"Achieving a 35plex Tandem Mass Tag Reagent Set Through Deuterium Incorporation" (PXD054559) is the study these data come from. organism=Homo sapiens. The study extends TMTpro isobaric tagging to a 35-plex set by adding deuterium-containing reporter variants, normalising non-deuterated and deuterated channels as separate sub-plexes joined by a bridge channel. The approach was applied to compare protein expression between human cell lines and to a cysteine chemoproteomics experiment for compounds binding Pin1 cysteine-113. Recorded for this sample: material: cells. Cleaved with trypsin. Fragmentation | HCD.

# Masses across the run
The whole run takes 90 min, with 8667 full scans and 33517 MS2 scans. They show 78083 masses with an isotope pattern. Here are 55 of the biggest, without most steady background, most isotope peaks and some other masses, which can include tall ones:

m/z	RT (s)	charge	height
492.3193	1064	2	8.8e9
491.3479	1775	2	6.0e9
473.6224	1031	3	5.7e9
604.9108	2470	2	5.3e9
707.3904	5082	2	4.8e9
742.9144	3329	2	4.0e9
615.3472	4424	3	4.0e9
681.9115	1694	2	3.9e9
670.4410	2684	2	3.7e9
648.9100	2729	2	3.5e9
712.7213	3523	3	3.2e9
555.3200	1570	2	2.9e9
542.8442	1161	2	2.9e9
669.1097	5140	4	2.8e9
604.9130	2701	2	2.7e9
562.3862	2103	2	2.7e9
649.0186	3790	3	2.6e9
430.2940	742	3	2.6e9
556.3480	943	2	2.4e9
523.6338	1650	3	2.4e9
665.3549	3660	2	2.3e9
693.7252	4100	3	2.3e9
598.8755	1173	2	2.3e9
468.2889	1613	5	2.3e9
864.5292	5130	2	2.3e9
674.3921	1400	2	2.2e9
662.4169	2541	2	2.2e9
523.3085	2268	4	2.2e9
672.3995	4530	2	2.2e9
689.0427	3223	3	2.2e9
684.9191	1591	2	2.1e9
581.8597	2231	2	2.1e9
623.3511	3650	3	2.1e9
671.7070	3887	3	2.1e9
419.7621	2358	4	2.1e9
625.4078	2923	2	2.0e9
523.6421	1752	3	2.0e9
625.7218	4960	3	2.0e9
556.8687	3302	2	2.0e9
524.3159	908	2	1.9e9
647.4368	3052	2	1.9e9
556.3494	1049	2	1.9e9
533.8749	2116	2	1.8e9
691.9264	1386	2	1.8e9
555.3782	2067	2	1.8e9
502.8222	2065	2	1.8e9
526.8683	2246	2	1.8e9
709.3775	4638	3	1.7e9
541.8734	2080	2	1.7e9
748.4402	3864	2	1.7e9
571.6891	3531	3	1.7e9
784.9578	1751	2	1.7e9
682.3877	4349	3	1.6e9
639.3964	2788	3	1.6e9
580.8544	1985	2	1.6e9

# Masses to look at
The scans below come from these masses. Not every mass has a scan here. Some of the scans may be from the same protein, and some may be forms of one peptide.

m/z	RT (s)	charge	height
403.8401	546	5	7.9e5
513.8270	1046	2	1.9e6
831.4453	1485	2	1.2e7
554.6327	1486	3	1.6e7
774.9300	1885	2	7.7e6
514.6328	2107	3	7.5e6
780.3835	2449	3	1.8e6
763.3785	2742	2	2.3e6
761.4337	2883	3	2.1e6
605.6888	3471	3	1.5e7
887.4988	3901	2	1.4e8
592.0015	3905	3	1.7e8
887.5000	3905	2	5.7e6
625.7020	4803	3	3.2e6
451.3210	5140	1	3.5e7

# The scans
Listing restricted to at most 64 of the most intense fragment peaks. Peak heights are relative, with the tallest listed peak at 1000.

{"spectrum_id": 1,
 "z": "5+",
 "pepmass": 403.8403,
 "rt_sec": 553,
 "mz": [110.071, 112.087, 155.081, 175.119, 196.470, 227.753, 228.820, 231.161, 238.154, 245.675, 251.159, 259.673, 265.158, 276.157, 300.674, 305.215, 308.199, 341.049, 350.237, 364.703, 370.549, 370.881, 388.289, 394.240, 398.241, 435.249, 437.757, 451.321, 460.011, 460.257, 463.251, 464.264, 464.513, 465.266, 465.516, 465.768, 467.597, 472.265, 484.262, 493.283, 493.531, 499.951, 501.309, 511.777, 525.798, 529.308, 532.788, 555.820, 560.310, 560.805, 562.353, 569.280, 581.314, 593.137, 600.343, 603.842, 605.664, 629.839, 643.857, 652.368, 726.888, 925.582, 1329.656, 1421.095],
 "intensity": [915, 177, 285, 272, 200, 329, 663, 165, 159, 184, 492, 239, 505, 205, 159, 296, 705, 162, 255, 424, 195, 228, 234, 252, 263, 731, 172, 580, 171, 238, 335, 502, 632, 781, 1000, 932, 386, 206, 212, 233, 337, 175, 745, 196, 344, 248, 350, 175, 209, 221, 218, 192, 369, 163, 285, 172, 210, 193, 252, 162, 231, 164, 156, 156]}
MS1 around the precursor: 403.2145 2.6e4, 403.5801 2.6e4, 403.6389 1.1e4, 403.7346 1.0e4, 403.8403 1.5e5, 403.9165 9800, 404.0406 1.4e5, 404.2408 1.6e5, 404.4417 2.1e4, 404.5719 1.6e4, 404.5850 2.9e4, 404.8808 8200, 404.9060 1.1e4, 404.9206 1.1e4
Fragment assignments: none made
Interpretation: no peptide assigned

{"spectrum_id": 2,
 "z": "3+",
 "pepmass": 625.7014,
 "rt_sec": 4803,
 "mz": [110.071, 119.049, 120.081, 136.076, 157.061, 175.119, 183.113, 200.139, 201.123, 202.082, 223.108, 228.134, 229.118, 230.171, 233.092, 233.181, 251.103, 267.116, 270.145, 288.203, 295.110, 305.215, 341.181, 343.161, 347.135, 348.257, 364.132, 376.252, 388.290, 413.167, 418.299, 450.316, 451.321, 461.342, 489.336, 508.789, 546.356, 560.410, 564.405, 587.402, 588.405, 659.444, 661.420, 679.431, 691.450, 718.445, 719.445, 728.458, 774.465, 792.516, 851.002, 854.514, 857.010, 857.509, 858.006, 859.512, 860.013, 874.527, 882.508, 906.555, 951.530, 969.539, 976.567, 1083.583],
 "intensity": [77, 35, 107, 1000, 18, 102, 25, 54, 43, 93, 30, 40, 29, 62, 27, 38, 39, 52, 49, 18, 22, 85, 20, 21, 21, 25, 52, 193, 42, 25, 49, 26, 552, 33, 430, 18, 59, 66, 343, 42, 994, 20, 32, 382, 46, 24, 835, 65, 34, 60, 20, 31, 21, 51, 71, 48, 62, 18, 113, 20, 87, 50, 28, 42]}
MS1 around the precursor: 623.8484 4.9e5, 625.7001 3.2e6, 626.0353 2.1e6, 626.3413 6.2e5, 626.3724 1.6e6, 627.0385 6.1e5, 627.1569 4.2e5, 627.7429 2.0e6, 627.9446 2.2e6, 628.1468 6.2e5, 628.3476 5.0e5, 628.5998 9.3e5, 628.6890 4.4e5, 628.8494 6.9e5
Fragment assignments: {"136.076": "imm Y", "588.405": "b_3", "719.445": "b_4", "451.321": "y_1", "489.336": "b_2", "679.431": "y_3", "564.405": "y_2", "376.252": "b_1", "882.508": "b_5", "202.082": "internal SN", "951.530": "b_6-H2O", "305.215": "whole tag", "560.410": "a_3", "792.516": "y_4", "200.139": "internal NL-CO", "267.116": "internal MY-CO", "969.539": "b_6", "691.450": "a_4", "201.123": "internal LD-CO", "1083.583": "b_7", "228.134": "internal NL", "251.103": "internal YS", "461.342": "a_2", "661.420": "y_3-H2O", "854.514": "a_5", "223.108": "internal YS-CO", "229.118": "internal LD", "976.567": "y_6-NH3", "233.092": "internal YS-H2O", "348.257": "a_1", "295.110": "internal MY", "343.161": "internal NLD", "906.555": "y_5"}
Interpretation: [TMTpro]-ALVMYSNLDLK[TMTpro]
Conf.: near certain
Source protein: Pseudouridylate synthase TRUB2, mitochondrial (TRUB2, O95900)

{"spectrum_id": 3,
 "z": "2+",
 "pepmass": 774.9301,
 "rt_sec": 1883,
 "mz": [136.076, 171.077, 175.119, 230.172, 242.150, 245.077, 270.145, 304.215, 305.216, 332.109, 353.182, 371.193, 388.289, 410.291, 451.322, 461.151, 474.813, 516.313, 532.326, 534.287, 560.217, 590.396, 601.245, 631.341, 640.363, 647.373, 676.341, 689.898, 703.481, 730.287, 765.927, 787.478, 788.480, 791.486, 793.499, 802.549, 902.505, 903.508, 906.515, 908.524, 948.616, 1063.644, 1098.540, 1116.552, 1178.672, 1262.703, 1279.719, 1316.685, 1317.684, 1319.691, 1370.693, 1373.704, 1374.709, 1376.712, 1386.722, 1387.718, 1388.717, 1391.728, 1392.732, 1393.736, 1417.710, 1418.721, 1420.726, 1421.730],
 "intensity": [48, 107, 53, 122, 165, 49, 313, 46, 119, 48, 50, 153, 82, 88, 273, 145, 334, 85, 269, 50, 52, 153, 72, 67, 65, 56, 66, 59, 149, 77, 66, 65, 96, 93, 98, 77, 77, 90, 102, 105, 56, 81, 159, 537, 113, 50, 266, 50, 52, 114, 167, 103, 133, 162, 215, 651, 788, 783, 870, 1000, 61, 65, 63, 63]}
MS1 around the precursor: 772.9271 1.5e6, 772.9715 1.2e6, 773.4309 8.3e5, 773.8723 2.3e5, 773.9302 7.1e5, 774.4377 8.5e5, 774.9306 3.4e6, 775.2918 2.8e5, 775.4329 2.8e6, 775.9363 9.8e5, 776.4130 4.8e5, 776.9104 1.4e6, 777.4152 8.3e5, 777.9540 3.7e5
Fragment assignments: {"474.813": "y_5^2+", "270.145": "b_3", "451.322": "y_1", "532.326": "y_6^2+", "1279.719": "y_8", "242.150": "a_3", "1098.540": "b_10", "590.396": "y_2-NH3", "371.193": "b_4", "703.481": "y_3-NH3", "461.151": "internal TDDE", "305.216": "whole tag", "1178.672": "y_7", "171.077": "b_2", "1063.644": "y_6", "730.287": "b_7", "802.549": "y_4-NH3", "601.245": "b_6", "765.927": "prec-H2O^2+", "640.363": "y_8^2+", "689.898": "y_9^2+", "948.616": "y_5", "1262.703": "y_8-NH3", "353.182": "b_4-H2O", "332.109": "internal TDD"}
Interpretation: [Acetyl]-GAVTDDEVIRK[TMTpro]
Conf.: near certain
Source protein: THO complex subunit 7 (THOC7, Q6I9Y2)

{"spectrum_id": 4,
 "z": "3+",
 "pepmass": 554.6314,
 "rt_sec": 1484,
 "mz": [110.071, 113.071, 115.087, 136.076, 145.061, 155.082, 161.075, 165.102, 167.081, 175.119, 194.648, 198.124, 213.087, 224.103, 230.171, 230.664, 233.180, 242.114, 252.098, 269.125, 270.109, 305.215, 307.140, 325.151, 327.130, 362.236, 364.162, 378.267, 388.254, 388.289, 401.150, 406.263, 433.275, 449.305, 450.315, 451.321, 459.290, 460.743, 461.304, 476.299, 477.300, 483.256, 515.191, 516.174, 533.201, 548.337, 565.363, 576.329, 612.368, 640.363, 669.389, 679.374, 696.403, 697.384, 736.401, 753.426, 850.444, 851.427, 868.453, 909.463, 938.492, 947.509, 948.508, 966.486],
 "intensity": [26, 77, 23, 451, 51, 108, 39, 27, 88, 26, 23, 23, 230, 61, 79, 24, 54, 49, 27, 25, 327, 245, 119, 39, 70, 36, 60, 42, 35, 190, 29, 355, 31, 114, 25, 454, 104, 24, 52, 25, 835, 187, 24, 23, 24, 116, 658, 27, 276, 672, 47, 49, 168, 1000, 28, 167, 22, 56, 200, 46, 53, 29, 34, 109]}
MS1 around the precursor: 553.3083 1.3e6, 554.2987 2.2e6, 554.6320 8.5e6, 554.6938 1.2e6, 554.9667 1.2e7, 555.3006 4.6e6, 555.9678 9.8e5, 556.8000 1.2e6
Fragment assignments: {"697.384": "b_4", "477.300": "b_2", "640.363": "b_3", "565.363": "y_2", "451.321": "y_1", "136.076": "imm Y", "406.263": "b_1", "270.109": "internal GPN[Deamidated]", "612.368": "a_3", "305.215": "whole tag", "213.087": "internal PN[Deamidated]", "868.453": "y_5", "483.256": "y_6^2+", "696.403": "y_3", "753.426": "y_4", "548.337": "y_2-NH3", "449.305": "a_2", "966.486": "b_7", "155.082": "internal GP", "459.290": "b_2-H2O", "327.130": "internal GPN[Deamidated]G", "851.427": "y_5-NH3", "938.492": "a_7", "679.374": "b_4-H2O", "669.389": "a_4", "909.463": "b_6", "378.267": "a_1", "401.150": "internal PN[Deamidated]GM", "736.401": "y_4-NH3", "515.191": "internal PN[Deamidated]GMN"}
Interpretation: [TMTpro]-TAYGPN[Deamidated]GMNK[TMTpro]
Conf.: near certain
Source protein: T-complex protein 1 subunit theta (CCT8, P50990)

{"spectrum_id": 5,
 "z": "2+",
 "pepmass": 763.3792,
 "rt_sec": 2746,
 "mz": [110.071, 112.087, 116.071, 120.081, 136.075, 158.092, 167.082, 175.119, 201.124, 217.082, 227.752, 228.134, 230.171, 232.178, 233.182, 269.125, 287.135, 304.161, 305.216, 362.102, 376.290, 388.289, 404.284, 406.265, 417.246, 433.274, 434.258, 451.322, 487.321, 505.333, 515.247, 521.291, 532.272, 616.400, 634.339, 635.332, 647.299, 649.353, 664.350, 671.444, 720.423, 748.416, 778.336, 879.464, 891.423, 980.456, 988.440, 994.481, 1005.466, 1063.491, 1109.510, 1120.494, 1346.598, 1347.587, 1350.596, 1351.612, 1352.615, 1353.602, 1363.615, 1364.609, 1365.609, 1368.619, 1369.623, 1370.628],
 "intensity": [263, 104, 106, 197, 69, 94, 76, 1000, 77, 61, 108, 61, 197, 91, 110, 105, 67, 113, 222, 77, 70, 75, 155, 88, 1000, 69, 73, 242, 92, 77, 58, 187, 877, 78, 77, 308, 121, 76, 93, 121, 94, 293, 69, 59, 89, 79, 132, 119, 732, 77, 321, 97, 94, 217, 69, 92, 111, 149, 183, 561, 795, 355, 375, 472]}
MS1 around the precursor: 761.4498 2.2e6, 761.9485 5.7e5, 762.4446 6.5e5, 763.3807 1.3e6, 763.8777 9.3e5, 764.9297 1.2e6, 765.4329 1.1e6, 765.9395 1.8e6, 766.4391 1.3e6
Fragment assignments: {"417.246": "y_3", "175.119": "y_1", "532.272": "y_4", "1005.466": "y_8", "1109.510": "b_7", "635.332": "b_3", "748.416": "b_4", "305.216": "whole tag", "521.291": "b_2", "988.440": "y_8-NH3", "647.299": "y_5", "994.481": "b_6", "304.161": "y_2", "112.087": "imm R-NH3", "1120.494": "y_9", "158.092": "y_1-NH3", "720.423": "a_4", "891.423": "y_7", "406.265": "b_1", "362.102": "internal MDD", "778.336": "y_6", "287.135": "y_2-NH3", "228.134": "internal NL", "879.464": "b_5", "515.247": "y_4-NH3"}
Interpretation: [TMTpro]-TDNLMDDIER
Conf.: near certain
Source protein: T-complex protein 1 subunit theta (CCT8, P50990)

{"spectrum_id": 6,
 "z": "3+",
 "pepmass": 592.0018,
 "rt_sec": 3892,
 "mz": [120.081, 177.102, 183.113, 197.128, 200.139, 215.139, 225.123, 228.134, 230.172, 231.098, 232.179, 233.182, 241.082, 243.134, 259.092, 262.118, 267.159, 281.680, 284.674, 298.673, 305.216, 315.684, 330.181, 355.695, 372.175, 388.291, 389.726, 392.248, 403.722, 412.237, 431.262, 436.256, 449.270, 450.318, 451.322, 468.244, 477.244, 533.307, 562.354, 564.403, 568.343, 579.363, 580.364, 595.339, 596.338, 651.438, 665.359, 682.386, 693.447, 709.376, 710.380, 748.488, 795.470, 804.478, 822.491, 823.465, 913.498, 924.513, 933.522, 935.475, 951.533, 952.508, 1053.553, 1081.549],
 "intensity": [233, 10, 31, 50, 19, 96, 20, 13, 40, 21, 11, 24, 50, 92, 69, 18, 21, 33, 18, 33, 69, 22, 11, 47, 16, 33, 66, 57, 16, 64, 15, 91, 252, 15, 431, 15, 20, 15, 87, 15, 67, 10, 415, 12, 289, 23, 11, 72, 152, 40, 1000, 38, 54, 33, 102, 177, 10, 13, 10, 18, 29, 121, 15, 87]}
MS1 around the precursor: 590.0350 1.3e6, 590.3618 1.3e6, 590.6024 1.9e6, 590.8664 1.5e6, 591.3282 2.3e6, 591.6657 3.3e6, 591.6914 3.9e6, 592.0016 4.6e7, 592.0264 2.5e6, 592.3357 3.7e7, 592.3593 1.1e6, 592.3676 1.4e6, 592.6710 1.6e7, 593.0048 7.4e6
Fragment assignments: {"710.380": "b_4", "451.322": "y_1", "580.364": "y_2", "596.338": "b_3", "449.270": "b_2", "120.081": "imm F", "823.465": "b_5", "693.447": "y_3", "952.508": "b_6", "822.491": "y_4", "215.139": "internal LE-CO", "243.134": "internal LE", "1081.549": "b_7", "562.354": "y_2-H2O", "682.386": "a_4", "305.216": "whole tag", "259.092": "internal EE", "568.343": "a_3", "392.248": "b_1", "795.470": "a_5", "241.082": "internal EE-H2O", "804.478": "y_4-H2O", "281.680": "y_2-H2O^2+", "951.533": "y_5", "231.098": "internal EE-CO", "225.123": "internal LE-H2O", "200.139": "internal NL-CO", "262.118": "internal FN", "935.475": "b_6-NH3", "372.175": "internal LEE", "1053.553": "a_7", "431.262": "b_2-H2O", "924.513": "a_6", "228.134": "internal NL", "933.522": "y_5-H2O"}
Interpretation: [TMTpro]-SGFNLEELEK[TMTpro]
Conf.: near certain
Source protein: Guanine nucleotide-binding protein-like 3 (GNL3, Q9BVP2)

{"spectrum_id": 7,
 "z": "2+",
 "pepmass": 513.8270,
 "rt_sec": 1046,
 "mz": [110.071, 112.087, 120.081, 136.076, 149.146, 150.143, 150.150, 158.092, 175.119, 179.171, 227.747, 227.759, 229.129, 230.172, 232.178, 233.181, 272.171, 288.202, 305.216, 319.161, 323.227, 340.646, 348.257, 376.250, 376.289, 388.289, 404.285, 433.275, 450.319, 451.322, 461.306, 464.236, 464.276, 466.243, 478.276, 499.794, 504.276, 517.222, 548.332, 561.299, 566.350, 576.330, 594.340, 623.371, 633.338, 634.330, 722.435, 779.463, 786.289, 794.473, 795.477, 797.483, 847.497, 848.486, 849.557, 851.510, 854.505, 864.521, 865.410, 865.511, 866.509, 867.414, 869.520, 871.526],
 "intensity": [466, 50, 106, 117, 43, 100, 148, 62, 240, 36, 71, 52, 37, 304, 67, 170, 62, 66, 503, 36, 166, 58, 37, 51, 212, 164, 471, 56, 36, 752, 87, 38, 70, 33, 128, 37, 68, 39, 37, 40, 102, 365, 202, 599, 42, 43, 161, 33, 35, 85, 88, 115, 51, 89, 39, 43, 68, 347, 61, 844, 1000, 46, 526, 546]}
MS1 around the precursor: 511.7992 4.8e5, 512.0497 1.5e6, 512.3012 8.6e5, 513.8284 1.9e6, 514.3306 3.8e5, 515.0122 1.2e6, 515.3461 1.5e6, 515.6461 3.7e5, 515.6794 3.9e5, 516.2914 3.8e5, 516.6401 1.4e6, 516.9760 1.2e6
Fragment assignments: none made
Interpretation: not identified

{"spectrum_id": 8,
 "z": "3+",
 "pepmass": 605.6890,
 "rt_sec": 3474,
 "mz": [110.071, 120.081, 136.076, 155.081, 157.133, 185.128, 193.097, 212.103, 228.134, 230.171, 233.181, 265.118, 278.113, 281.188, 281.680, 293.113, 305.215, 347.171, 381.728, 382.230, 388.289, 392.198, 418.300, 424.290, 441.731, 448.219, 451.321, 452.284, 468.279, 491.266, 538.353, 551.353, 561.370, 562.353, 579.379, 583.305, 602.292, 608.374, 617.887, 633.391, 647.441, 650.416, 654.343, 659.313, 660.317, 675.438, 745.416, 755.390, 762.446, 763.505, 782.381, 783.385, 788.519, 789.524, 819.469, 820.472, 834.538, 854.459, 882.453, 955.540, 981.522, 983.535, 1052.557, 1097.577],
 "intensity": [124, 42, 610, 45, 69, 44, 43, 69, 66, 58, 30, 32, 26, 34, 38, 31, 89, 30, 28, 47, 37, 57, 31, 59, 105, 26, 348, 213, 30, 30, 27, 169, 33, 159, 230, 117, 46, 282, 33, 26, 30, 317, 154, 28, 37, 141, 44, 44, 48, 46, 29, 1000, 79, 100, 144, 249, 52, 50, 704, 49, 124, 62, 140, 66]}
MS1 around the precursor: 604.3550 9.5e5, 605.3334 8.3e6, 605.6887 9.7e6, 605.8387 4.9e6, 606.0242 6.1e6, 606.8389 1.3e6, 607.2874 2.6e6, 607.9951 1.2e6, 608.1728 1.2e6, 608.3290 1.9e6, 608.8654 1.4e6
Fragment assignments: {"783.385": "b_4", "882.453": "b_5", "136.076": "imm Y", "451.321": "y_1", "650.416": "y_3", "608.374": "y_9-NH3^2+", "579.379": "y_2", "562.353": "y_2-NH3", "654.343": "b_3", "1052.557": "b_7", "981.522": "b_6", "583.305": "b_2", "305.215": "whole tag", "157.133": "internal AI-CO", "834.538": "y_5", "854.459": "a_5", "763.505": "y_4", "755.390": "a_4", "185.128": "internal AI", "281.680": "y_2-NH3^2+", "561.370": "y_2-H2O", "468.279": "b_1", "633.391": "y_3-NH3"}
Interpretation: [TMTpro]-YDAEVVAIAQK[TMTpro]
Conf.: near certain
Source protein: Myogenesis-regulating glycosidase (MYORG, Q6NSJ0)

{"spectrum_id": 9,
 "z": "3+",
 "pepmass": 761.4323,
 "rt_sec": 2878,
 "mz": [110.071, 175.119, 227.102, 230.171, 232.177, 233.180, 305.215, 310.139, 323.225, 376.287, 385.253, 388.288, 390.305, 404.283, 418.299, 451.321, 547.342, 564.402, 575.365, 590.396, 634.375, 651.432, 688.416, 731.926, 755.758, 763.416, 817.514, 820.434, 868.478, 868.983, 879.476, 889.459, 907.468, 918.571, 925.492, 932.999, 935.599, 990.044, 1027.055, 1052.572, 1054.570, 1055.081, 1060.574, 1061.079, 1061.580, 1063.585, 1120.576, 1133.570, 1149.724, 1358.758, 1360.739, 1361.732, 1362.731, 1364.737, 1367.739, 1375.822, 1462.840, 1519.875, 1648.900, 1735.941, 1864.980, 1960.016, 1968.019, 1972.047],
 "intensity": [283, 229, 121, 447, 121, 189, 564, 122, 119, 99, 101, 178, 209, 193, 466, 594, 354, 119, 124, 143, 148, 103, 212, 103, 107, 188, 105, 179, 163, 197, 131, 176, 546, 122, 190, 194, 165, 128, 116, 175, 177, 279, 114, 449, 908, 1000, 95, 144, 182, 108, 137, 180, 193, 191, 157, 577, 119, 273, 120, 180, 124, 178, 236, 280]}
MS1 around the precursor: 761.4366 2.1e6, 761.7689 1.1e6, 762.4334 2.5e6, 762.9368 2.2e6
Fragment assignments: {"451.321": "y_1", "1375.822": "y_9", "305.215": "whole tag", "907.468": "b_6", "418.299": "b_1", "547.342": "b_2", "1519.875": "y_11", "688.416": "y_9^2+", "390.305": "a_1", "868.983": "y_13^2+ iso1", "932.999": "y_14^2+", "763.416": "b_4", "1149.724": "y_7", "1735.941": "y_13", "820.434": "b_5", "889.459": "b_6-H2O", "935.599": "y_5", "868.478": "y_13^2+", "634.375": "b_3", "1133.570": "b_8", "590.396": "y_2-NH3", "879.476": "a_6", "575.365": "y_7^2+", "1864.980": "y_14", "918.571": "y_5-NH3", "227.102": "internal PE", "1648.900": "y_12", "1462.840": "y_10", "755.758": "prec-NH3^3+", "817.514": "y_4-NH3", "731.926": "y_10^2+"}
Interpretation: [TMTpro]-LESEGSPETLTNLRK[TMTpro]
Conf.: near certain
Source protein: Very-long-chain (3R)-3-hydroxyacyl-CoA dehydratase 3 (HACD3, Q9P035)

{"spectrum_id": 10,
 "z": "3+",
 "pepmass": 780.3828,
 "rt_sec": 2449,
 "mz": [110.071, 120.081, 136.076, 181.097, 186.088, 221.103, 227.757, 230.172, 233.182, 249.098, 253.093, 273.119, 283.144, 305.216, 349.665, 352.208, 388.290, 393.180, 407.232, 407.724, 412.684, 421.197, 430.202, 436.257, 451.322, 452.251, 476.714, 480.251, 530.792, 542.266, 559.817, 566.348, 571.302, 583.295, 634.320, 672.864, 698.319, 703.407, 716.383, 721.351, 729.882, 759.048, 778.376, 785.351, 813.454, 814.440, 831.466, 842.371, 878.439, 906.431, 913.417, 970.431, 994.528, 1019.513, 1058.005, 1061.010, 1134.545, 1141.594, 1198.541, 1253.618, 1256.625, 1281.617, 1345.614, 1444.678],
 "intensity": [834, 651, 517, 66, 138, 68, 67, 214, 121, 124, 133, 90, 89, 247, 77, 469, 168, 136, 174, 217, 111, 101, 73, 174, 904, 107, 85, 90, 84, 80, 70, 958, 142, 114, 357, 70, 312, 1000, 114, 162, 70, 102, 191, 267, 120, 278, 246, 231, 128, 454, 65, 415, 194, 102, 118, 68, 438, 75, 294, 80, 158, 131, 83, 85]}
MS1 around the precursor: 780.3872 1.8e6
Fragment assignments: {"703.407": "y_3", "566.348": "y_2", "451.322": "y_1", "110.071": "imm H", "120.081": "imm F", "136.076": "imm Y", "352.208": "y_3^2+", "906.431": "b_6-CH4SO", "1134.545": "b_8-CH4SO", "970.431": "b_6", "634.320": "b_3-CH4SO", "698.319": "b_3", "1198.541": "b_8", "814.440": "y_4-NH3", "785.351": "b_4", "305.216": "whole tag", "831.466": "y_4", "842.371": "b_5", "407.724": "y_4-NH3^2+", "994.528": "y_5", "778.376": "b_5-CH4SO", "436.257": "b_1", "407.232": "y_4-H2O^2+", "721.351": "b_4-CH4SO", "1256.625": "y_7", "571.302": "y_6^2+", "186.088": "internal GQ", "253.093": "internal HD", "1281.617": "b_9-CH4SO", "813.454": "y_4-H2O", "583.295": "b_2", "1019.513": "b_7-CH4SO", "759.048": "prec-CH4SO^3+", "273.119": "internal SGQ", "1444.678": "b_10-CH4SO", "1345.614": "b_9", "1141.594": "y_6"}
Interpretation: [TMTpro]-MM[Oxidation]DSGQIDFYQHDK[TMTpro]
Conf.: toss-up
Other contenders: [TMTpro]-M[Oxidation]MDSGQIDFYQHDK[TMTpro] [toss-up]
The fragments leave the site open.
Source protein: Glucocorticoid modulatory element-binding protein 1 (GMEB1, Q9Y692)

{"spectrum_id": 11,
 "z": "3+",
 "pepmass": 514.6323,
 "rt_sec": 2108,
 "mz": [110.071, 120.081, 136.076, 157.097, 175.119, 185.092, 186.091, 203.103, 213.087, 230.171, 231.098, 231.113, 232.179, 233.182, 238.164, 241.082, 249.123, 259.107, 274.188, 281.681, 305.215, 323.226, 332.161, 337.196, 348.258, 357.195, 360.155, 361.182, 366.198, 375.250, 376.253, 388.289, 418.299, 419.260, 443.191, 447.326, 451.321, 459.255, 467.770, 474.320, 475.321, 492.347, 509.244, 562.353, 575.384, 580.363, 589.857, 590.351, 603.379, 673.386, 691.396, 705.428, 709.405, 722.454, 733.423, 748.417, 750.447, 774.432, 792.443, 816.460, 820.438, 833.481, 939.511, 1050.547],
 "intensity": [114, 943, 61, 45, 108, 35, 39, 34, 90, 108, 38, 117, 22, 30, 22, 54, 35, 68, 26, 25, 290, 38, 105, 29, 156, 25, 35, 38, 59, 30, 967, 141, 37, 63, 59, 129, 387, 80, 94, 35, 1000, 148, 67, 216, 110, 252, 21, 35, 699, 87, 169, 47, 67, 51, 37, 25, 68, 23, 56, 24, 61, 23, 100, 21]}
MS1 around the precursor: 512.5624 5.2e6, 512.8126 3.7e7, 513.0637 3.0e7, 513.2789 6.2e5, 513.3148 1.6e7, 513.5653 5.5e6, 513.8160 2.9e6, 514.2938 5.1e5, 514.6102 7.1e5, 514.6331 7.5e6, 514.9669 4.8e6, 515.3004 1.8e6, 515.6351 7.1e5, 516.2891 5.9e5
Fragment assignments: {"475.321": "b_2", "376.253": "b_1", "120.081": "imm F", "603.379": "b_3", "451.321": "y_1", "305.215": "whole tag", "580.363": "y_2", "562.353": "y_2-H2O", "691.396": "y_3-H2O", "348.258": "a_1", "447.326": "a_2", "231.113": "internal FT[Dehydrated]", "575.384": "a_3", "939.511": "y_5", "213.087": "internal T[Dehydrated]E", "750.447": "b_4", "709.405": "y_3", "792.443": "y_4", "722.454": "a_4", "733.423": "b_4-NH3", "360.155": "internal FT[Dehydrated]E", "185.092": "internal T[Dehydrated]E-CO", "281.681": "y_2-H2O^2+", "816.460": "b_5-NH3", "774.432": "y_4-H2O", "833.481": "b_5", "1050.547": "y_6-NH3"}
Interpretation: [TMTpro]-AVQFT[Dehydrated]EEK[TMTpro]
Conf.: likely
Other contenders: [TMTpro]-AVQFTE[Dehydrated]EK[TMTpro] [long shot]
The fragments leave the site open.
Source protein: Endophilin-B1 (SH3GLB1, Q9Y371) (or a close relative)

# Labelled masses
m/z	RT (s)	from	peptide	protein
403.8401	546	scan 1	unassigned	-
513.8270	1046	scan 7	unassigned	-
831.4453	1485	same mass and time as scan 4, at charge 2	[TMTpro]-TAYGPN[Deamidated]GMNK[TMTpro]	CCT8
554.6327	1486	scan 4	[TMTpro]-TAYGPN[Deamidated]GMNK[TMTpro]	CCT8
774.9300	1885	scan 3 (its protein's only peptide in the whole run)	[Acetyl]-GAVTDDEVIRK[TMTpro]	THOC7 (rests on one peptide)
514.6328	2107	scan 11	[TMTpro]-AVQFT[Dehydrated]EEK[TMTpro] (site uncertain)	SH3GLB1 (or a close relative)
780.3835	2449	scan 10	[TMTpro]-MM[Oxidation]DSGQIDFYQHDK[TMTpro] (site uncertain)	GMEB1
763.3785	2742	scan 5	[TMTpro]-TDNLMDDIER	CCT8
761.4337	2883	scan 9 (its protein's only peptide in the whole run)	[TMTpro]-LESEGSPETLTNLRK[TMTpro]	HACD3 (rests on one peptide)
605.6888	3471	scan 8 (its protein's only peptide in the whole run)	[TMTpro]-YDAEVVAIAQK[TMTpro]	MYORG (rests on one peptide)
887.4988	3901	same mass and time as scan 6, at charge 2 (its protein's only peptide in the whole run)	[TMTpro]-SGFNLEELEK[TMTpro]	GNL3 (rests on one peptide)
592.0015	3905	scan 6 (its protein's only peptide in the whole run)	[TMTpro]-SGFNLEELEK[TMTpro]	GNL3 (rests on one peptide)
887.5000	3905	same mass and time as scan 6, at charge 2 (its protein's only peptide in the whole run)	[TMTpro]-SGFNLEELEK[TMTpro]	GNL3 (rests on one peptide)
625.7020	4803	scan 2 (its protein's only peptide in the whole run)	[TMTpro]-ALVMYSNLDLK[TMTpro]	TRUB2 (rests on one peptide)
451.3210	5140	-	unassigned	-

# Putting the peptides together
- Scans 4 and 5: 2 peptides of T-complex protein 1 subunit theta (CCT8, P50990). These scans cover residues 45-54 and 381-390 of its 548 residues.